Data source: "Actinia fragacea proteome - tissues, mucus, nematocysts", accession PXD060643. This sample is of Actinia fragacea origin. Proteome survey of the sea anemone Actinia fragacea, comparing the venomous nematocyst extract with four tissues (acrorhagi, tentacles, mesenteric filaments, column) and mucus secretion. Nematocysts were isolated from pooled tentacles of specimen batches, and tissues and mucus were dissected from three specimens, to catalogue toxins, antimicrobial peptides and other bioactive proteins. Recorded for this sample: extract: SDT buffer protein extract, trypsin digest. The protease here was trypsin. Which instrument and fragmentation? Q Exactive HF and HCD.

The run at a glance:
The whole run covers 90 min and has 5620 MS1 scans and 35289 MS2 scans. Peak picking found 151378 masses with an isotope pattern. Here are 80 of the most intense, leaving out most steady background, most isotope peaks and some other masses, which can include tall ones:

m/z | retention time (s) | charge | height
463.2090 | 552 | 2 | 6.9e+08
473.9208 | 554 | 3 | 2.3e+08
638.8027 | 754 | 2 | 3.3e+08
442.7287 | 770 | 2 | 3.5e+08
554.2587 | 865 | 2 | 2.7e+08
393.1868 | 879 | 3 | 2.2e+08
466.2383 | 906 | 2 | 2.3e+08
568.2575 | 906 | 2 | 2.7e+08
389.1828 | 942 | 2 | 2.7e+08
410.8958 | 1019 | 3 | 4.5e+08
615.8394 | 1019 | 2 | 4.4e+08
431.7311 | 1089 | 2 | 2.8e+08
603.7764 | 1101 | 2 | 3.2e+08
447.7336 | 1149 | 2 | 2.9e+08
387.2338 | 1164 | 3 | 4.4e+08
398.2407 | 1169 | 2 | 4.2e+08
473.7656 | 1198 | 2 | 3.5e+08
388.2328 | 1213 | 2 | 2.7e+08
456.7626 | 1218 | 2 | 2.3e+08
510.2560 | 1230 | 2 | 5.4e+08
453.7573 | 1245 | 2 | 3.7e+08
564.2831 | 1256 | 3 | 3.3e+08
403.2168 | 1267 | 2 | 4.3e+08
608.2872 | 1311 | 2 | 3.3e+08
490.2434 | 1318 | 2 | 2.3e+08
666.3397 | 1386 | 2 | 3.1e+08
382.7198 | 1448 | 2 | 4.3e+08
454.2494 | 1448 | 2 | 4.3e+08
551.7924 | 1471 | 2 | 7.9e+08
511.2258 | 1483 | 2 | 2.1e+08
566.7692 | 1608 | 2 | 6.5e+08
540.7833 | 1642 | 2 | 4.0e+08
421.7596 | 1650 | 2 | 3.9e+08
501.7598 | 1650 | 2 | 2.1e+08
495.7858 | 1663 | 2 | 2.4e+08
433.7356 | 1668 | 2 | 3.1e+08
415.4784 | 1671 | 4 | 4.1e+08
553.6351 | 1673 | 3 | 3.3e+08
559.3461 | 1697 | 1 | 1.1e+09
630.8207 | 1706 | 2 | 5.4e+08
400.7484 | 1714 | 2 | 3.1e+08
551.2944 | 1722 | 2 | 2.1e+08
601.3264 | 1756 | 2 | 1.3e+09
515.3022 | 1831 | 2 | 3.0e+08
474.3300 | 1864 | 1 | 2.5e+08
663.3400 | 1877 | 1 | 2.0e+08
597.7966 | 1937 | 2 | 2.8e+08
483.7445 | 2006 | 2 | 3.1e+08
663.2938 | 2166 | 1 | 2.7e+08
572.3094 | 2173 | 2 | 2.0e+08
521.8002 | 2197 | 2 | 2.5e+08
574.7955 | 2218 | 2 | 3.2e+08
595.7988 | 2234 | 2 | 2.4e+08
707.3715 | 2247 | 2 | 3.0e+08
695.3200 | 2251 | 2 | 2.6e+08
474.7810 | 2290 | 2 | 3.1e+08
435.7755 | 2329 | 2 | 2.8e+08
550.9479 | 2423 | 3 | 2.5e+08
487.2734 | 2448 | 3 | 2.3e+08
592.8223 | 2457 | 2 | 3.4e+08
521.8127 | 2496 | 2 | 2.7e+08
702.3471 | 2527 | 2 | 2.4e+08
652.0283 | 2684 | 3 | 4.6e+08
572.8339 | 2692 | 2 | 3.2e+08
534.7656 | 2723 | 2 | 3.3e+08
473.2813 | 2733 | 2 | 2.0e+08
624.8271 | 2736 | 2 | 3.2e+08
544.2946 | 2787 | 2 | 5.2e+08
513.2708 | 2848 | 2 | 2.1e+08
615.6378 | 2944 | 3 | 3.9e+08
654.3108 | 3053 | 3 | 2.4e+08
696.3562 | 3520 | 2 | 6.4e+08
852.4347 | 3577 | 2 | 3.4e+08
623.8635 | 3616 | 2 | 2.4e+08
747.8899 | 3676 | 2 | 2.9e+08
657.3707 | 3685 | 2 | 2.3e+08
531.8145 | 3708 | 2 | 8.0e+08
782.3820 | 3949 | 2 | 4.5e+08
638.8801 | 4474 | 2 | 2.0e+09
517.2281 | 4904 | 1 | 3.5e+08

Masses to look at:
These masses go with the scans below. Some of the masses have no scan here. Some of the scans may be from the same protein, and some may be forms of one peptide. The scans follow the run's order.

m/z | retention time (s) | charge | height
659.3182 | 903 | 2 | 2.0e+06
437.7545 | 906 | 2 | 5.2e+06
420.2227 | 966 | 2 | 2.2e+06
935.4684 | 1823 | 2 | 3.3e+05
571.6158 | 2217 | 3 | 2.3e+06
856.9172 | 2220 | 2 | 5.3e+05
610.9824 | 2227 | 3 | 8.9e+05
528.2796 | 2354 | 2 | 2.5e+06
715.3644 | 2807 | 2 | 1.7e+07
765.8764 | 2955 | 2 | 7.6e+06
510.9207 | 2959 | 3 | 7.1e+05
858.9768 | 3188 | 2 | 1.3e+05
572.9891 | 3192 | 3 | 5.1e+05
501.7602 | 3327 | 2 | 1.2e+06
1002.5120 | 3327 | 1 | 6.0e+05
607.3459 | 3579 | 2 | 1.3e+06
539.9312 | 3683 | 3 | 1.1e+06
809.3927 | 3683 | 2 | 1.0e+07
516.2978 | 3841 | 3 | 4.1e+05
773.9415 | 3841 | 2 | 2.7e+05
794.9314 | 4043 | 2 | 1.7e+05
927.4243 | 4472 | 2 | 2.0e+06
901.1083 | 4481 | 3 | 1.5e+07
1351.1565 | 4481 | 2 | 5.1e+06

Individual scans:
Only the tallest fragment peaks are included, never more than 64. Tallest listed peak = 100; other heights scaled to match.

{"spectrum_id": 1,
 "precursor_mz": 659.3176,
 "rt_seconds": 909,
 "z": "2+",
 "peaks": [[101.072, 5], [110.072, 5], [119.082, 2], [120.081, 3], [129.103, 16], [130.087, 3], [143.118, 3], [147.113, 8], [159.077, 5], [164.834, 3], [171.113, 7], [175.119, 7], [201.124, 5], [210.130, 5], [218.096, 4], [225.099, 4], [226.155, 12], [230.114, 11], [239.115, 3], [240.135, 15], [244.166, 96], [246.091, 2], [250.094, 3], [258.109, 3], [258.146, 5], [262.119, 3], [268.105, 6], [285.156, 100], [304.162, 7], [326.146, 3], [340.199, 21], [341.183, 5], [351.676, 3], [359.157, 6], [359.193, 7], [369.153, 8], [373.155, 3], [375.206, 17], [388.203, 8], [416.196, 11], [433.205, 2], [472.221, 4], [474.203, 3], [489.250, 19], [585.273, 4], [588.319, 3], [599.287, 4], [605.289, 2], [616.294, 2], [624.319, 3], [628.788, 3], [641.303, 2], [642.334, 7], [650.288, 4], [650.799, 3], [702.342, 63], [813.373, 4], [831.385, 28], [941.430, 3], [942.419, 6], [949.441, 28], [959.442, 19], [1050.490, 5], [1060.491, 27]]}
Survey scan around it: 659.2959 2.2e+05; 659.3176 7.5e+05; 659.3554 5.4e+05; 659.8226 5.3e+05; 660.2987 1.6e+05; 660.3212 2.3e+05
Annotation: 175.119 (y1 +R); 304.162 (y2 +E); 433.205 (y3 +E); 605.289 (y5 +TA); 702.342 (y6 +P); 351.676 (y6^2); 831.385 (y7 +E); 416.196 (y7^2); 959.442 (y8 +Q); 1060.491 (y9 +T); 159.077 (b2 +AS); 258.146 (b3 +V); 359.193 (b4 +T); 616.294 (b6 +QE); 813.373 (y7-18); 941.430 (y8-18); 942.419 (y8-17); 240.135 (b3-18); 341.183 (b4-18); 650.799 (prec-17^2); 359.157 (int TQE); 101.072 (imm(Q))
Likeliest peptide: ASVTQEPTAEER (99%)
Protein: Spectrin beta chain (LOC116290061, A0A6P8HCV3, Actinia tenebrosa)

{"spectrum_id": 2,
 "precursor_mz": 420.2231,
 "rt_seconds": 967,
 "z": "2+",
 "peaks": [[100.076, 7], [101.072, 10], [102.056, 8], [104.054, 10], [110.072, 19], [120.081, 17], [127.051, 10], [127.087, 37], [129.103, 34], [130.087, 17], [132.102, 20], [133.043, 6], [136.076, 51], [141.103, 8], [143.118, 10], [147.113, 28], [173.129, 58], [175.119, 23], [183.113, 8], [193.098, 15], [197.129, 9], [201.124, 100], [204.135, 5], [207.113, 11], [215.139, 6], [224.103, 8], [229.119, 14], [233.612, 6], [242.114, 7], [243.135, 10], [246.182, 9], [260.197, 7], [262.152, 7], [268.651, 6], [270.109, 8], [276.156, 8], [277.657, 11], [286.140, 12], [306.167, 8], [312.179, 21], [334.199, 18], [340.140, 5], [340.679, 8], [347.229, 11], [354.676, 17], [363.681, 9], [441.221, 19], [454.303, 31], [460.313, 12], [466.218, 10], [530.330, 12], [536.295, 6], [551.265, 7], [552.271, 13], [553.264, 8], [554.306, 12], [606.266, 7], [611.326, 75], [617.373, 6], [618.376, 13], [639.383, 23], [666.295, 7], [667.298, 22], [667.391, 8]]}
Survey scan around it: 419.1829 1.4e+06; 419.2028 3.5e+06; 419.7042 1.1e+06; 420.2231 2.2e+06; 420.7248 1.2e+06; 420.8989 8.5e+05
Annotation: 175.119 (y1 +R); 312.179 (y2 +H); 441.221 (y3 +E); 554.306 (y4 +L); 277.657 (y4^2); 611.326 (y5 +G); 306.167 (y5^2); 229.119 (b2 +DL); 286.140 (b3 +G); 536.295 (y4-18); 268.651 (y4-18^2); 201.124 (a2); 102.056 (imm(E)); 110.072 (imm(H))
Likeliest peptide: DLGLEHR (95%)
Protein: Isocitrate dehydrogenase [NADP] (LOC116303639, A0A6P8IQ88, Actinia tenebrosa)

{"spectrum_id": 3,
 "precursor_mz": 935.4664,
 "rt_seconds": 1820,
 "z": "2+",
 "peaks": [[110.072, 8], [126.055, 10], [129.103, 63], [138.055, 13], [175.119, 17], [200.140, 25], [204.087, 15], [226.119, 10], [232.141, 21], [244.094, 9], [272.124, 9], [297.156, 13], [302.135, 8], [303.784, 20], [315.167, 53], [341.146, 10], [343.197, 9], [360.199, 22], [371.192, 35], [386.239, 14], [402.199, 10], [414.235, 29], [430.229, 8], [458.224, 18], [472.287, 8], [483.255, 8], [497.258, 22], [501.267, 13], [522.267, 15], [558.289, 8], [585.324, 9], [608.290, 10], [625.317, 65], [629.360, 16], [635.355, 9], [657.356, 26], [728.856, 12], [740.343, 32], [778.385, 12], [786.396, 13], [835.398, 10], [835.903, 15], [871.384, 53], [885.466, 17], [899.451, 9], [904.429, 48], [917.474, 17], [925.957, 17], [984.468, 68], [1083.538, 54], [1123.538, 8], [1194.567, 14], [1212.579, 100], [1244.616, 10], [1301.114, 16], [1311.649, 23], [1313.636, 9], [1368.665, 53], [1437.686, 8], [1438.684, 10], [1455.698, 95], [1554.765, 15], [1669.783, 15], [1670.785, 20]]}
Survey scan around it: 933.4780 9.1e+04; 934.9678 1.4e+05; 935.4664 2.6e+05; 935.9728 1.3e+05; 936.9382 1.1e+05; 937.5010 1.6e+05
Annotation: 175.119 (y1 +R); 232.141 (y2 +G); 360.199 (y3 +Q); 497.258 (y4 +H); 625.317 (y5 +Q); 740.343 (y6 +D); 871.384 (y7 +M); 984.468 (y8 +L); 1083.538 (y9 +V); 1212.579 (y10 +E); 1311.649 (y11 +V); 1368.665 (y12 +G); 1455.698 (y13 +S); 1554.765 (y14 +V); 1669.783 (y15 +D); 835.398 (y15^2); 899.451 (y16^2 +K); 200.140 (b2 +AK); 315.167 (b3 +D); 414.235 (b4 +V); 501.267 (b5 +S); 558.289 (b6 +G); 657.356 (b7 +V); 786.396 (b8 +E); 885.466 (b9 +V); 1244.616 (b12 +LMD); 608.290 (y5-17); 1194.567 (y10-18); 1437.686 (y13-18); 1438.684 (y13-17); 297.156 (b3-18); 483.255 (b5-18); 386.239 (a4); 629.360 (a7); 925.957 (prec-18^2); 244.094 (int DQ); 302.135 (int DVS); 343.197 (int KDV); 430.229 (int KDVS); 110.072 (imm(H)); 835.903 (y15^2+i); 1670.785 (y15+i)
Likeliest peptide: AKDVSGVEVLMDQHQGR isolated at M+1 (90%)
Protein: Spectrin beta chain (LOC116290061, A0A6P8HCV3, Actinia tenebrosa)

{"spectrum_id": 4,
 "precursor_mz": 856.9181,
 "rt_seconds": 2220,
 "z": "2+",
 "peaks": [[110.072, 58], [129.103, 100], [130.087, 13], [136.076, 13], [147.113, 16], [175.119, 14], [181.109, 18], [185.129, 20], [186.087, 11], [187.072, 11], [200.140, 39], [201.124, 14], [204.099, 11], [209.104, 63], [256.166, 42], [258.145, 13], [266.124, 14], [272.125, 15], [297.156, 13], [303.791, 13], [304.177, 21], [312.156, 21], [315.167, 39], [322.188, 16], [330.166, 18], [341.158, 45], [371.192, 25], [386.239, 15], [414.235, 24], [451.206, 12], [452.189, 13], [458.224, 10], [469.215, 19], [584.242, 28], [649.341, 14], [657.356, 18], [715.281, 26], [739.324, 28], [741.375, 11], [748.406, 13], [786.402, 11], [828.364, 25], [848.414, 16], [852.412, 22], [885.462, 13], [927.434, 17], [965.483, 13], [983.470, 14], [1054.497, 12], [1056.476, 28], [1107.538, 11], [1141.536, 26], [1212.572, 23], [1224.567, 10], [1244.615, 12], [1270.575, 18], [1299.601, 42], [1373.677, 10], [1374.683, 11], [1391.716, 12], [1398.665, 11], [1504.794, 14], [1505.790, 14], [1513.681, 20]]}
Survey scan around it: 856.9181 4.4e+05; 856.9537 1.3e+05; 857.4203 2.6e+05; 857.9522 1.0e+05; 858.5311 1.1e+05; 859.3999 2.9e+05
Annotation: 204.099 (y2 +QG); 341.158 (y3 +H); 469.215 (y4 +Q); 584.242 (y5 +D); 715.281 (y6 +M); 828.364 (y7 +L); 927.434 (y8 +V); 1056.476 (y9 +E); 1212.572 (y11 +GV); 1299.601 (y12 +S); 1398.665 (y13 +V); 1513.681 (y14 +D); 200.140 (b2 +AK); 315.167 (b3 +D); 414.235 (b4 +V); 657.356 (b7 +SGV); 786.402 (b8 +E); 885.462 (b9 +V); 1244.615 (b12 +LMD); 186.087 (y2-18); 187.072 (y2-17); 451.206 (y4-18); 452.189 (y4-17); 297.156 (b3-18); 386.239 (a4); 266.124 (int QH); 110.072 (imm(H))
Likeliest peptide: AKDVSGVEVLMDQHQG (99%)
Protein: Spectrin beta chain (LOC116290061, A0A6P8HCV3, Actinia tenebrosa)

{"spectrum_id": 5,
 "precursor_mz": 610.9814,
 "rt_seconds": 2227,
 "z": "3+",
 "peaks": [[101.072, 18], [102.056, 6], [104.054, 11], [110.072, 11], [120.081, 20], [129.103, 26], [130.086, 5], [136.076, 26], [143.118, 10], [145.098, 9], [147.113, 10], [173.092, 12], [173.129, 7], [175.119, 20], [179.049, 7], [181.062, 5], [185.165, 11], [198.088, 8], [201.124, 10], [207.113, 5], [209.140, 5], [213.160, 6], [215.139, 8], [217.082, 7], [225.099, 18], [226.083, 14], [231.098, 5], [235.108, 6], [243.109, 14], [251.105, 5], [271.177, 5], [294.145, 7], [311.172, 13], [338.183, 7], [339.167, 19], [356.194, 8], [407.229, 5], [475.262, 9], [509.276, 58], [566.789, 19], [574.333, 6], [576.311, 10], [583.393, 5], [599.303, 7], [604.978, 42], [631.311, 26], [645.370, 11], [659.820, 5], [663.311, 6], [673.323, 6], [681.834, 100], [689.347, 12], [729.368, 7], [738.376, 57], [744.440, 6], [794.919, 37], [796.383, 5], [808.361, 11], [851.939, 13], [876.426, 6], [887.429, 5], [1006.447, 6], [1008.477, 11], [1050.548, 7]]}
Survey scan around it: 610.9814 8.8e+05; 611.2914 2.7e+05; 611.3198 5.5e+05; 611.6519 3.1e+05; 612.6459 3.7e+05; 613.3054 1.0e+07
Annotation: 175.119 (y1 +R); 576.311 (y5); 509.276 (y9^2); 566.789 (y10^2 +D); 631.311 (y11^2 +E); 681.834 (y12^2 +T); 738.376 (y13^2 +L); 794.919 (y14^2 +L); 851.939 (y15^2 +N); 243.109 (b2 +QN); 356.194 (b3 +L); 673.323 (y6-18); 887.429 (y8-17); 729.368 (y13-18^2); 225.099 (b2-18); 226.083 (b2-17); 338.183 (b3-18); 339.167 (b3-17); 796.383 (b7-18); 101.072 (a1); 604.978 (prec-18^3); 215.139 (int LT); 231.098 (int TE); 102.056 (imm(E))
Likeliest peptide: QNLLTEDLGRDQSSVR (99%)
Protein: Spectrin beta chain (LOC116290061, A0A6P8HCV3, Actinia tenebrosa)

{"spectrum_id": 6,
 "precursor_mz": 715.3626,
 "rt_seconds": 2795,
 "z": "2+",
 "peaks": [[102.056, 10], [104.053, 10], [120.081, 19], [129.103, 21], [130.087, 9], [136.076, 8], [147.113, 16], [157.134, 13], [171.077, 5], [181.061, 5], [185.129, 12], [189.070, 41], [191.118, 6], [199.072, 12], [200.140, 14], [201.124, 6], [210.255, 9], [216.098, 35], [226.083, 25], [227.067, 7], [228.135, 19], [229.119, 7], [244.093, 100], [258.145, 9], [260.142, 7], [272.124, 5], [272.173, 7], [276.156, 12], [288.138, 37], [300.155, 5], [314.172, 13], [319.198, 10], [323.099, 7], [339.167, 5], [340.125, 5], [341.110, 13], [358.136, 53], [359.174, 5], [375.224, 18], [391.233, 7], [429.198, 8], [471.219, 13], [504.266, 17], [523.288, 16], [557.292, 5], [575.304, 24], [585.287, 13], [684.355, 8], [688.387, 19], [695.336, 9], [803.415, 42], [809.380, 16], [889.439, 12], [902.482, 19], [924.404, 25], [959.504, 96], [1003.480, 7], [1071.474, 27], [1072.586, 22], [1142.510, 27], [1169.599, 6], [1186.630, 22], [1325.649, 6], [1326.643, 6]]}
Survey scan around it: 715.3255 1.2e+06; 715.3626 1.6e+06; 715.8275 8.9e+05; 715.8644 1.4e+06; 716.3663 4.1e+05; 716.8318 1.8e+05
Annotation: 147.113 (y1 +K); 276.156 (y2 +E); 375.224 (y3 +V); 504.266 (y4 +E); 575.304 (y5 +A); 688.387 (y6 +I); 803.415 (y7 +D); 902.482 (y8 +V); 959.504 (y9 +G); 1072.586 (y10 +L); 1186.630 (y11 +N); 244.093 (b2 +NE); 358.136 (b3 +N); 471.219 (b4 +L); 129.103 (y1-18); 130.087 (y1-17); 258.145 (y2-18); 557.292 (y5-18); 1169.599 (y11-17); 226.083 (b2-18); 227.067 (b2-17); 340.125 (b3-18); 341.110 (b3-17); 216.098 (a2); 157.134 (int IA-28); 185.129 (int IA); 200.140 (int NL-28); 201.124 (int DI-28); 228.135 (int NL); 229.119 (int DI); 272.124 (int GVD); 300.155 (int DIA); 314.172 (int IAE); 429.198 (int DIAE); 102.056 (imm(E))
Likeliest peptide: NENLGVDIAEVEK (99%)
Protein: Spectrin beta chain (LOC116290061, A0A6P8HCV3, Actinia tenebrosa)

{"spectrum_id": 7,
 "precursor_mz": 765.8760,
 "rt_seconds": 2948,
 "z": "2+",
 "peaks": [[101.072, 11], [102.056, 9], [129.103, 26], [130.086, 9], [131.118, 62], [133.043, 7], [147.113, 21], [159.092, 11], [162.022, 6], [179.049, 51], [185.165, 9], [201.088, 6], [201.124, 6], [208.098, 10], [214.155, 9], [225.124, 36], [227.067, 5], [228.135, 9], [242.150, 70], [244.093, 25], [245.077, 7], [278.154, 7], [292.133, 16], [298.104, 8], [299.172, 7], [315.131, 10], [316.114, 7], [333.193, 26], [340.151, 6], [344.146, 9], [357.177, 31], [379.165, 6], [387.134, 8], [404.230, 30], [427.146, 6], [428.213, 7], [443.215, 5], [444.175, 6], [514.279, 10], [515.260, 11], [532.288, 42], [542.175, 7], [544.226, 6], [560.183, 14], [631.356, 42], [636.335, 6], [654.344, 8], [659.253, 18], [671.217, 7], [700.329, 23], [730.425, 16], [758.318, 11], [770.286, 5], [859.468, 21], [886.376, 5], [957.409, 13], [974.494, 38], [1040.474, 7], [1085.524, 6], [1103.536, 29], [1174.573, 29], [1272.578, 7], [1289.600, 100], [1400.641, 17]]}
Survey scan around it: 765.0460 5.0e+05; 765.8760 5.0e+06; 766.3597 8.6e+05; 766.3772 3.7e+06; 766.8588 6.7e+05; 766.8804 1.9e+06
Annotation: 147.113 (y1 +K); 333.193 (y2 +W); 404.230 (y3 +A); 532.288 (y4 +Q); 631.356 (y5 +V); 730.425 (y6 +V); 859.468 (y7 +E); 974.494 (y8 +D); 1103.536 (y9 +E); 1174.573 (y10 +A); 1289.600 (y11 +D); 242.150 (b2 +IQ); 357.177 (b3 +D); 428.213 (b4 +A); 129.103 (y1-18); 130.086 (y1-17); 514.279 (y4-18); 515.260 (y4-17); 1085.524 (y9-18); 1272.578 (y11-17); 1400.641 (y12-17); 700.329 (y12-18^2); 225.124 (b2-17); 340.151 (b3-17); 214.155 (a2); 201.088 (int AE); 227.067 (int ED-18); 228.135 (int VQ); 244.093 (int QD); 245.077 (int ED); 298.104 (int DAE-18); 299.172 (int VQA); 315.131 (int QDA); 316.114 (int DAE); 344.146 (int DEV); 443.215 (int DEVV); 444.175 (int QDAE); 101.072 (imm(Q)); 102.056 (imm(E)); 159.092 (imm(W))
Likeliest peptide: IQDAEDEVVQAWK (99%)
Protein: Spectrin beta chain (LOC116290061, A0A6P8HCV3, Actinia tenebrosa)

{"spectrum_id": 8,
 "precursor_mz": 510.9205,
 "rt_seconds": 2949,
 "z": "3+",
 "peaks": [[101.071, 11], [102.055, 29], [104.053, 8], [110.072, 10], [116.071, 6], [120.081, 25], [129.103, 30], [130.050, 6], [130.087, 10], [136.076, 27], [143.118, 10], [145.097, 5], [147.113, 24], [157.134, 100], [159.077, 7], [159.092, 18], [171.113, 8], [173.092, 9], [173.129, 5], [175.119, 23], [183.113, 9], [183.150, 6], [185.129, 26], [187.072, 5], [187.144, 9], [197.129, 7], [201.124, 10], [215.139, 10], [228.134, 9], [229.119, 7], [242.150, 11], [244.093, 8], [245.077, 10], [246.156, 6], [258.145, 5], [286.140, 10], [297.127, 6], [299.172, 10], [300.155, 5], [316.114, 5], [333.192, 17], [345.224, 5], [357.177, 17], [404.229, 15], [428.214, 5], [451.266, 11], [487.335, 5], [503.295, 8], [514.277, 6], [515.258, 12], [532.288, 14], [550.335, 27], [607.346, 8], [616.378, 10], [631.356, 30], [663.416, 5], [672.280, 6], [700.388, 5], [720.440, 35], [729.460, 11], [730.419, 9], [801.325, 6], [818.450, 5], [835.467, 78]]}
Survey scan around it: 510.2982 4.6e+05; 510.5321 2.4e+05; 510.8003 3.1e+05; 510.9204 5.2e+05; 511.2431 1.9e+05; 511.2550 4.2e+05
Same neutral mass as scan 7, in a different charge state and at about the same time. The peaks in common include scan 7's b3, b4, y1, y2, y3, y4, y5 and y6.
Annotation: 147.113 (y1 +K); 333.192 (y2 +W); 404.229 (y3 +A); 532.288 (y4 +Q); 631.356 (y5 +V); 730.419 (y6 +V); 242.150 (b2 +IQ); 357.177 (b3 +D); 428.214 (b4 +A); 672.280 (b6 +ED); 801.325 (b7 +E); 129.103 (y1-18); 130.087 (y1-17); 514.277 (y4-18); 515.258 (y4-17); 299.172 (int VQA); 316.114 (int DAE); 101.071 (imm(Q)); 102.055 (imm(E)); 159.092 (imm(W))
Likeliest peptide: IQDAEDEVVQAWK (99%)
Protein: Spectrin beta chain (LOC116290061, A0A6P8HCV3, Actinia tenebrosa)

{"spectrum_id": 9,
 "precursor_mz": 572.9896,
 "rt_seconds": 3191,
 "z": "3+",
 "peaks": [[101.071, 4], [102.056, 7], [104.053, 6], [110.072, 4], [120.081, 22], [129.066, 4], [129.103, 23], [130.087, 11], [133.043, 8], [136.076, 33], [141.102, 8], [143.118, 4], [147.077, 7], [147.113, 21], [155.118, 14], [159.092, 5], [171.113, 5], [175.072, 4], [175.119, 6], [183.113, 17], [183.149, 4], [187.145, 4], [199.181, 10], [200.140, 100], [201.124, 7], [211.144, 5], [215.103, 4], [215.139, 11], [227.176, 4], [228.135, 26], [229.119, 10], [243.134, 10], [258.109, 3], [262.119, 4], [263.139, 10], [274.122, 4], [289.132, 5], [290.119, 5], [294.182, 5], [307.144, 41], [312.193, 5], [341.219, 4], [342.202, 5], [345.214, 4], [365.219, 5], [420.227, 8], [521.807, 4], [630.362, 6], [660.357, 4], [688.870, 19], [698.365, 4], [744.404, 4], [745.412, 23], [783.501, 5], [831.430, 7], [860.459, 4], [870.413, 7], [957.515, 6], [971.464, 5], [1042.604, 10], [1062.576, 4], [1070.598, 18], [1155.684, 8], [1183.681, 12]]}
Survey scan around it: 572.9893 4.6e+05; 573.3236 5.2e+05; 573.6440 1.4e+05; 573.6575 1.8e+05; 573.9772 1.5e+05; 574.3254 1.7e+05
Annotation: 147.113 (y1 +K); 307.144 (y2 +C[+57.0215]); 420.227 (y3 +I); 630.362 (y5 +PI); 1062.576 (y8 +FRE); 660.357 (y11^2 +GTV); 688.870 (y12^2 +G); 745.412 (y13^2 +L); 228.135 (b2 +NI); 341.219 (b3 +L); 129.103 (y1-18); 130.087 (y1-17); 289.132 (y2-18); 290.119 (y2-17); 200.140 (a2); 143.118 (int LG-28); 171.113 (int LG); 183.113 (int TV-18); 183.149 (int PI-28); 199.181 (int IL-28); 201.124 (int TV); 211.144 (int PI); 227.176 (int IL); 274.122 (int IC[+57.0215]); 102.056 (imm(E)); 120.081 (imm(F)); 133.043 (imm(C(cam)))
Likeliest peptide: NILGGTVFREPIIC[+57.0215]K (99%)
Protein: Isocitrate dehydrogenase [NADP] (LOC116303639, A0A6P8IQ88, Actinia tenebrosa)

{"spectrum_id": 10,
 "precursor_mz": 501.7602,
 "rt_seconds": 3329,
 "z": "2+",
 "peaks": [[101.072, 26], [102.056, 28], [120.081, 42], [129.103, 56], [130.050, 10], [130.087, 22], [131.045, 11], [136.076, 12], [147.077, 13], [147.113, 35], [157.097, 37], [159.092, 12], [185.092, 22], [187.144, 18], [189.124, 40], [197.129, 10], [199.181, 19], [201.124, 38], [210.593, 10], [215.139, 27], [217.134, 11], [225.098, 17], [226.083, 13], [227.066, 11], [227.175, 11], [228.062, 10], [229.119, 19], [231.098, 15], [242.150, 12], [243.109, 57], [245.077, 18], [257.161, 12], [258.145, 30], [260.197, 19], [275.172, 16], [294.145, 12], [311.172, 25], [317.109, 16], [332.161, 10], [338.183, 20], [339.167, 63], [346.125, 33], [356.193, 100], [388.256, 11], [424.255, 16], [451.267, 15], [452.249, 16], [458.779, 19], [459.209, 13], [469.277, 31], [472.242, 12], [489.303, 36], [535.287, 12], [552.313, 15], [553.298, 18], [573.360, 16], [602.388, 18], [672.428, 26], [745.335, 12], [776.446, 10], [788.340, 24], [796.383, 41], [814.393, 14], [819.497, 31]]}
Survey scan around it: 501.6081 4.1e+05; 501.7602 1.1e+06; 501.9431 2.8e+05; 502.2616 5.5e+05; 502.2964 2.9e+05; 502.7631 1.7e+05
Annotation: 189.124 (y2 +LG); 243.109 (b2 +QN); 356.193 (b3 +L); 469.277 (b4 +L); 814.393 (b7 +TED); 225.098 (b2-18); 226.083 (b2-17); 338.183 (b3-18); 339.167 (b3-17); 451.267 (b4-18); 452.249 (b4-17); 552.313 (b5-18); 553.298 (b5-17); 796.383 (b7-18); 101.072 (a1); 346.125 (int TED); 459.209 (int LTED); 102.056 (imm(E))
Likeliest peptide: QNLLTEDLG (98%)
Protein: Spectrin beta chain (LOC116290061, A0A6P8HCV3, Actinia tenebrosa)

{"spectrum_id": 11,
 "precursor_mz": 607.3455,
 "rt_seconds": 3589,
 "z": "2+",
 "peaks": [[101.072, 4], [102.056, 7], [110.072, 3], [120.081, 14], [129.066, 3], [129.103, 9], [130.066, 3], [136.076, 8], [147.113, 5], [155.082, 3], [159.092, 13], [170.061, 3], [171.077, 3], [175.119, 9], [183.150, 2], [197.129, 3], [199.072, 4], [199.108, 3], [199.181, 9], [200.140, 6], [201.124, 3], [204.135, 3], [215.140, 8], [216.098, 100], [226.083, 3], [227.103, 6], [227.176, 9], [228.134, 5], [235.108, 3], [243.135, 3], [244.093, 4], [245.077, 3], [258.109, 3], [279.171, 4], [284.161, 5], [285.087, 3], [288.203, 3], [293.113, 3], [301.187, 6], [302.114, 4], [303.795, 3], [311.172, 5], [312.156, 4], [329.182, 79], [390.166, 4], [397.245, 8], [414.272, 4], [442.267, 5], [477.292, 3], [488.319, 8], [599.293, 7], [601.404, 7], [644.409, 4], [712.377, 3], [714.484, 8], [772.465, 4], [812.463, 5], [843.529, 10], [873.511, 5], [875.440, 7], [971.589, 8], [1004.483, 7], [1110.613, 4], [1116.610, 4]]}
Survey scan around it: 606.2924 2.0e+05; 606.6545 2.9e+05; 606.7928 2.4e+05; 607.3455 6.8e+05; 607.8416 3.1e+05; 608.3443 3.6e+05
Annotation: 175.119 (y1 +R); 644.409 (y6); 772.465 (y7 +Q); 873.511 (y8 +T); 1116.610 (y10 +GW); 155.082 (b2 +PG); 101.072 (imm(Q)); 159.092 (imm(W))
Likeliest peptide: PGWTQSIVIGR (60%); none of these (40%)
Protein: Isocitrate dehydrogenase [NADP] (LOC116303639, A0A6P8IQ88, Actinia tenebrosa), if the peptide is right

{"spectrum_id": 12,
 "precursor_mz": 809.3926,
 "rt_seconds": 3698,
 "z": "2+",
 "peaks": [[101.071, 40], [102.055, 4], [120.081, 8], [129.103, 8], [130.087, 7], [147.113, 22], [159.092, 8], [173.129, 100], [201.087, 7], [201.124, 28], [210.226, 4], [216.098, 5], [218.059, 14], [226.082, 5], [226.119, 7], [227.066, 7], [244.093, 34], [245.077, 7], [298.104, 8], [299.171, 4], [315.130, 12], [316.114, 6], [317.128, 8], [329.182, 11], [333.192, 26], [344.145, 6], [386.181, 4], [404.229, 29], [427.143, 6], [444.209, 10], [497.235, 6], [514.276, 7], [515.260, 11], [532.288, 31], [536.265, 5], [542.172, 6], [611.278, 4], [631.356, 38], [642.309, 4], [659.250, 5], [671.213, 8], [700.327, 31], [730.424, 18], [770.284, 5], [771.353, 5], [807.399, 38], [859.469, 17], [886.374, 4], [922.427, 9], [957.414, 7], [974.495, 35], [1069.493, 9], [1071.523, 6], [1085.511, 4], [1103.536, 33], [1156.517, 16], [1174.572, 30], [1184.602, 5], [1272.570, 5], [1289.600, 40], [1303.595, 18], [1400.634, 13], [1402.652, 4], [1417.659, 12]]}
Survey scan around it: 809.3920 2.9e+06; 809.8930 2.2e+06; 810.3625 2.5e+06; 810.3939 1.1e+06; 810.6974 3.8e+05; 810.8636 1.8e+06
Against scan 8, the neutral mass is about 87.03 Da heavier. Shared peaks include scan 8's y1, y2, y3, y4, y5 and y6. Shifted by that mass: that scan's b2 to 329.182 (b3 here), b3 to 444.209 (b4 here).
Annotation: 147.113 (y1 +K); 333.192 (y2 +W); 404.229 (y3 +A); 532.288 (y4 +Q); 631.356 (y5 +V); 730.424 (y6 +V); 859.469 (y7 +E); 974.495 (y8 +D); 1103.536 (y9 +E); 1174.572 (y10 +A); 1289.600 (y11 +D); 1417.659 (y12 +Q); 201.124 (b2 +SI); 329.182 (b3 +Q); 444.209 (b4 +D); 129.103 (y1-18); 130.087 (y1-17); 514.276 (y4-18); 515.260 (y4-17); 1272.570 (y11-17); 1400.634 (y12-17); 700.327 (y12-18^2); 497.235 (b5-18); 173.129 (a2); 201.087 (int AE); 216.098 (int QD-28); 227.066 (int ED-18); 244.093 (int QD); 245.077 (int ED); 298.104 (int DAE-18); 299.171 (int VQA); 315.130 (int QDA); 316.114 (int DAE); 344.145 (int DEV); 386.181 (int QAW); 101.071 (imm(Q)); 102.055 (imm(E)); 159.092 (imm(W))
Likeliest peptide: SIQDAEDEVVQAWK (99%)
Protein: Spectrin beta chain (LOC116290061, A0A6P8HCV3, Actinia tenebrosa)
Apparently also in the isolation window: GC[+57.0215]VFSFDPVGSYER/2 at m/z 810.36, with 218.059 (b2); 317.128 (b3); 611.278 (y5); 807.399 (y7); 922.427 (y8); 1069.493 (y9); 1303.595 (y11)

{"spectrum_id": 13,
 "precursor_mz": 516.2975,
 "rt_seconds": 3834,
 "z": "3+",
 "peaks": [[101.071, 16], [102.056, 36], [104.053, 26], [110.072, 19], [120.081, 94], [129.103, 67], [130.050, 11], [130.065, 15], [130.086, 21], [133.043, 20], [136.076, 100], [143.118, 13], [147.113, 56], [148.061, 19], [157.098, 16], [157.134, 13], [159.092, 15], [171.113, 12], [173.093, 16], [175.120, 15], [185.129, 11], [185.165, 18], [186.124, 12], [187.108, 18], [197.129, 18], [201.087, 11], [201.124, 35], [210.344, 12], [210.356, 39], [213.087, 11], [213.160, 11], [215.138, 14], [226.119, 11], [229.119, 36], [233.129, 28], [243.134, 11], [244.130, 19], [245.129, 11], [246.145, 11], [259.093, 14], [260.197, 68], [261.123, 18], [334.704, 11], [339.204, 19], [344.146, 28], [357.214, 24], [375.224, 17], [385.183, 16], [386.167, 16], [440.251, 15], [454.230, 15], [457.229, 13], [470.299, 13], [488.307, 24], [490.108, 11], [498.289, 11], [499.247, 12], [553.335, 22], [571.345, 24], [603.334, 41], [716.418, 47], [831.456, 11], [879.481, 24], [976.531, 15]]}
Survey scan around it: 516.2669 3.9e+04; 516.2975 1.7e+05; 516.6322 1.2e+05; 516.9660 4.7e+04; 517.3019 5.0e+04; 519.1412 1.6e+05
Annotation: 147.113 (y1 +K); 260.197 (y2 +I); 375.224 (y3 +D); 488.307 (y4 +L); 603.334 (y5 +D); 716.418 (y6 +L); 879.481 (y7 +Y); 976.531 (y8 +P); 244.130 (b2 +DK); 357.214 (b3 +L); 470.299 (b4 +I); 571.345 (b5 +T); 334.704 (b6^2 +P); 831.456 (b7 +Y); 129.103 (y1-18); 130.086 (y1-17); 226.119 (b2-18); 339.204 (b3-18); 553.335 (b5-18); 344.146 (int DLD); 457.229 (int LDLD); 136.076 (imm(Y))
Likeliest peptide: DKLITPYLDLDIK (99%)
Protein: Isocitrate dehydrogenase [NADP] (LOC116303639, A0A6P8IQ88, Actinia tenebrosa)

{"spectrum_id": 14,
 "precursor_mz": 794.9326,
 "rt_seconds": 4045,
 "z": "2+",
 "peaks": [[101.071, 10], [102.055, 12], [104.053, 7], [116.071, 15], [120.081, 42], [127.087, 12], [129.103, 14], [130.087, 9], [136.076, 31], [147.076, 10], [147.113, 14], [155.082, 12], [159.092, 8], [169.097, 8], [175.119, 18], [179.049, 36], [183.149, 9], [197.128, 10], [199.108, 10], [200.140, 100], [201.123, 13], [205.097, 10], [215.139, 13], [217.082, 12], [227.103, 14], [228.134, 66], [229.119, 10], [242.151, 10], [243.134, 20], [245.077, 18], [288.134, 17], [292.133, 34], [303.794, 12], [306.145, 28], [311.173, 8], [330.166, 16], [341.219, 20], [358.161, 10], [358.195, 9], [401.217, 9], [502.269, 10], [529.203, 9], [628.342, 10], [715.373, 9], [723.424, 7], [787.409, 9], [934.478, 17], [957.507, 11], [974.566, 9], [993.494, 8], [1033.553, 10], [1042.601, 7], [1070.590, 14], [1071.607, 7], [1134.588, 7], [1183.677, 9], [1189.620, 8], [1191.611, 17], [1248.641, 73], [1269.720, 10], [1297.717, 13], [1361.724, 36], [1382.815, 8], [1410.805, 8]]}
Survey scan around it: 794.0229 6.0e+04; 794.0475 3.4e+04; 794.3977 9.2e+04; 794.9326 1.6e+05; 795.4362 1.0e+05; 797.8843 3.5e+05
Relative to scan 9, the neutral mass is about 128.10 Da lighter. Recurring here: that scan's b2 and b3. Shifted by that mass: scan 9's y2 to 179.049 (y1 here), y3 to 292.133 (y2 here), y5 to 502.269 (y4 here), y8 to 934.478 (y7 here).
Annotation: 179.049 (y1 +C[+57.0215]); 292.133 (y2 +I); 502.269 (y4 +PI); 787.409 (y6 +RE); 934.478 (y7 +F); 1033.553 (y8 +V); 1134.588 (y9 +T); 1191.611 (y10 +G); 1248.641 (y11 +G); 1361.724 (y12 +L); 228.134 (b2 +NI); 341.219 (b3 +L); 1297.717 (b12); 1410.805 (b13 +I); 200.140 (a2); 1382.815 (a13); 199.108 (int EP-28); 201.123 (int TV); 227.103 (int EP); 102.055 (imm(E)); 120.081 (imm(F))
Likeliest peptide: NILGGTVFREPIIC[+57.0215] (99%)
Protein: Isocitrate dehydrogenase [NADP] (LOC116303639, A0A6P8IQ88, Actinia tenebrosa)

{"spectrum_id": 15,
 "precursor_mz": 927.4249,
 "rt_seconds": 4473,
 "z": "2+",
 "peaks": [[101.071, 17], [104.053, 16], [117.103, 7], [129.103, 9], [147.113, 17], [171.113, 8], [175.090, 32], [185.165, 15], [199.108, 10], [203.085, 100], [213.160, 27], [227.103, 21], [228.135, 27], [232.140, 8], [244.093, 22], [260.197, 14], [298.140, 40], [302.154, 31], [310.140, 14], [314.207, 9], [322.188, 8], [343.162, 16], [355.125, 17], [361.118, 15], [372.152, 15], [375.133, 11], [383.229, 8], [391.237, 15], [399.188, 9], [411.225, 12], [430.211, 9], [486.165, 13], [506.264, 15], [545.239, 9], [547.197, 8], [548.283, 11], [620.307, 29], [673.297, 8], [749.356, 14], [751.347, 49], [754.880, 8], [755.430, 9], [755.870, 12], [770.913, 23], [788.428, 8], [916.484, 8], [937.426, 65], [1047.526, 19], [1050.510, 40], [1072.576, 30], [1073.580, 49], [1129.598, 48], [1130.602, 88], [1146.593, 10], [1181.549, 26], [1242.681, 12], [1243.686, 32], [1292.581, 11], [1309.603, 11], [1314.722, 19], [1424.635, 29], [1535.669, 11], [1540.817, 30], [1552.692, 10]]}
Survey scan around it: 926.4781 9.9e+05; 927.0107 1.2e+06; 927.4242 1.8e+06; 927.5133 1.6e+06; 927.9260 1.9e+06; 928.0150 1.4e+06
Annotation: 147.113 (y1 +K); 260.197 (y2 +L); 391.237 (y3 +M); 506.264 (y4 +D); 620.307 (y5 +N); 751.347 (y6 +M); 937.426 (y7 +W); 1050.510 (y8 +L); 1181.549 (y9 +M); 1309.603 (y10 +Q); 1424.635 (y11 +D); 1552.692 (y12 +Q); 203.085 (b2 +MA); 302.154 (b3 +V); 430.211 (b4 +Q); 545.239 (b5 +D); 673.297 (b6 +Q); 129.103 (y1-18); 1292.581 (y10-17); 1535.669 (y12-17); 175.090 (a2); 171.113 (int AV); 228.135 (int VQ); 244.093 (int QD); 343.162 (int VQD); 361.118 (int MND); 372.152 (int QDQ); 375.133 (int DQM); 547.197 (int WMND); 101.071 (imm(Q)); 104.053 (imm(M))
Likeliest peptide: MAVQDQMLWMNDMLK (99%)
Protein: Spectrin beta chain (LOC116290061, A0A6P8HCV3, Actinia tenebrosa)

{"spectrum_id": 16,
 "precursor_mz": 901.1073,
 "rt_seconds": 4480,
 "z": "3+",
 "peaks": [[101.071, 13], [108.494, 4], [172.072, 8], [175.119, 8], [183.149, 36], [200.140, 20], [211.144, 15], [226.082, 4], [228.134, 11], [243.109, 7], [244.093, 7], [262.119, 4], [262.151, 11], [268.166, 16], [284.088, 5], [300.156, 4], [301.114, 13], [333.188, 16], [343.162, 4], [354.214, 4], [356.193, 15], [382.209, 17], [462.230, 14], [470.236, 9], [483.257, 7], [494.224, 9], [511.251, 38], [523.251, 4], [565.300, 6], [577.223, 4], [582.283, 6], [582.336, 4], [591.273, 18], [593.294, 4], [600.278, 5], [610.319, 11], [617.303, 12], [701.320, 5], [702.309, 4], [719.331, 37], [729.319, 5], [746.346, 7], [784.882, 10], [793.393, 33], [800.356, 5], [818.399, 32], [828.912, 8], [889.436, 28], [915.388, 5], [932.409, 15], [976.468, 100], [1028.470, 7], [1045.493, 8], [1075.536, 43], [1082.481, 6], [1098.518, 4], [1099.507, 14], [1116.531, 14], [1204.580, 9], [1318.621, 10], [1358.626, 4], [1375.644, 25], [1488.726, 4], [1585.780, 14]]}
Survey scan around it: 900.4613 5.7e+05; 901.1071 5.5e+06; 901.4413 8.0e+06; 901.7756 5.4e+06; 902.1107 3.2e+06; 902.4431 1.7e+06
Annotation: 175.119 (y1 +R); 262.151 (y2 +S); 333.188 (y3 +A); 462.230 (y4 +E); 591.273 (y5 +E); 719.331 (y6 +Q); 818.399 (y7 +V); 889.436 (y8 +A); 976.468 (y9 +S); 1075.536 (y10 +V); 1204.580 (y11 +E); 1318.621 (y12 +N); 1375.644 (y13 +G); 1488.726 (y14 +I); 1585.780 (y15 +P); 793.393 (y15^2); 828.912 (y16^2 +A); 228.134 (b2 +NL); 356.193 (b3 +Q); 470.236 (b4 +N); 617.303 (b5 +F); 746.346 (b6 +E); 932.409 (b8 +AD); 1045.493 (b9 +L); 1116.531 (b10 +A); 701.320 (y6-18); 702.309 (y6-17); 1358.626 (y13-17); 784.882 (y15-17^2); 600.278 (b5-17); 729.319 (b6-17); 800.356 (b7-17); 915.388 (b8-17); 1028.470 (b9-17); 1098.518 (b10-18); 1099.507 (b10-17); 200.140 (a2); 172.072 (int GN); 183.149 (int PI-28); 211.144 (int PI); 226.082 (int NE-18); 243.109 (int QN); 244.093 (int NE); 262.119 (int NF); 268.166 (int PIG); 300.156 (int ADL); 301.114 (int GNE); 343.162 (int NEV); 382.209 (int PIGN); 511.251 (int PIGNE); 610.319 (int PIGNEV); 101.071 (imm(Q))
Likeliest peptide: NLQNFEADLAPIGNEVSAVQEEASR (99%)
Protein: Spectrin beta chain (LOC116290061, A0A6P8HCV3, Actinia tenebrosa)

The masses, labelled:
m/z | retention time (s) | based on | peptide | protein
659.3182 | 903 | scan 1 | ASVTQEPTAEER | Spectrin beta chain (A0A6P8HCV3)
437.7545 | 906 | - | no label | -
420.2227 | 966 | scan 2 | DLGLEHR | Isocitrate dehydrogenase [NADP] (A0A6P8IQ88)
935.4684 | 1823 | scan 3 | AKDVSGVEVLMDQHQGR isolated at M+1 | Spectrin beta chain (A0A6P8HCV3)
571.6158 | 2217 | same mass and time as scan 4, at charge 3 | AKDVSGVEVLMDQHQG | Spectrin beta chain (A0A6P8HCV3)
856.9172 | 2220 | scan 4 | AKDVSGVEVLMDQHQG | Spectrin beta chain (A0A6P8HCV3)
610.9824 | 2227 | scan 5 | QNLLTEDLGRDQSSVR | Spectrin beta chain (A0A6P8HCV3)
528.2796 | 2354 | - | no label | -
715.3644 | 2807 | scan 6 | NENLGVDIAEVEK | Spectrin beta chain (A0A6P8HCV3)
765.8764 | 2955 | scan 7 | IQDAEDEVVQAWK | Spectrin beta chain (A0A6P8HCV3)
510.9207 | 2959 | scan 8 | IQDAEDEVVQAWK | Spectrin beta chain (A0A6P8HCV3)
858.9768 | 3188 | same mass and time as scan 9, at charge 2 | NILGGTVFREPIIC[+57.0215]K | Isocitrate dehydrogenase [NADP] (A0A6P8IQ88)
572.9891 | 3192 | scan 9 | NILGGTVFREPIIC[+57.0215]K | Isocitrate dehydrogenase [NADP] (A0A6P8IQ88)
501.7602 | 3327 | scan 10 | QNLLTEDLG | Spectrin beta chain (A0A6P8HCV3)
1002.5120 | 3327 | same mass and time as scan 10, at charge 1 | QNLLTEDLG | Spectrin beta chain (A0A6P8HCV3)
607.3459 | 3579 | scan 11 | PGWTQSIVIGR (uncertain) | Isocitrate dehydrogenase [NADP] (A0A6P8IQ88), if the peptide is right
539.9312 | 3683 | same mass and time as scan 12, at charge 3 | SIQDAEDEVVQAWK | Spectrin beta chain (A0A6P8HCV3)
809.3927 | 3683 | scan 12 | SIQDAEDEVVQAWK | Spectrin beta chain (A0A6P8HCV3)
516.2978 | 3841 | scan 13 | DKLITPYLDLDIK | Isocitrate dehydrogenase [NADP] (A0A6P8IQ88)
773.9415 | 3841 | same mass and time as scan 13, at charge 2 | DKLITPYLDLDIK | Isocitrate dehydrogenase [NADP] (A0A6P8IQ88)
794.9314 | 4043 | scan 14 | NILGGTVFREPIIC[+57.0215] | Isocitrate dehydrogenase [NADP] (A0A6P8IQ88)
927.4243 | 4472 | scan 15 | MAVQDQMLWMNDMLK | Spectrin beta chain (A0A6P8HCV3)
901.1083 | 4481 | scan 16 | NLQNFEADLAPIGNEVSAVQEEASR | Spectrin beta chain (A0A6P8HCV3)
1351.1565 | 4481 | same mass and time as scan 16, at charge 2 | NLQNFEADLAPIGNEVSAVQEEASR | Spectrin beta chain (A0A6P8HCV3)

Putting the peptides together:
- Scans 1, 3, 4, 5, 6, 7, 8, 10, 12, 15 and 16: 10 peptides of Spectrin beta chain (LOC116290061, A0A6P8HCV3, Actinia tenebrosa). These scans cover residues 1870-1885, 1890-1914, 1926-1939, 1963-1977, 1985-2001, 2087-2099 and 2204-2215 of its 2363 residues.
- Scans 2, 9, 13 and 14: 4 peptides of Isocitrate dehydrogenase [NADP] (LOC116303639, A0A6P8IQ88, Actinia tenebrosa). These scans cover residues 66-78, 81-87 and 139-153 of its 448 residues. Scan 11 may belong here too.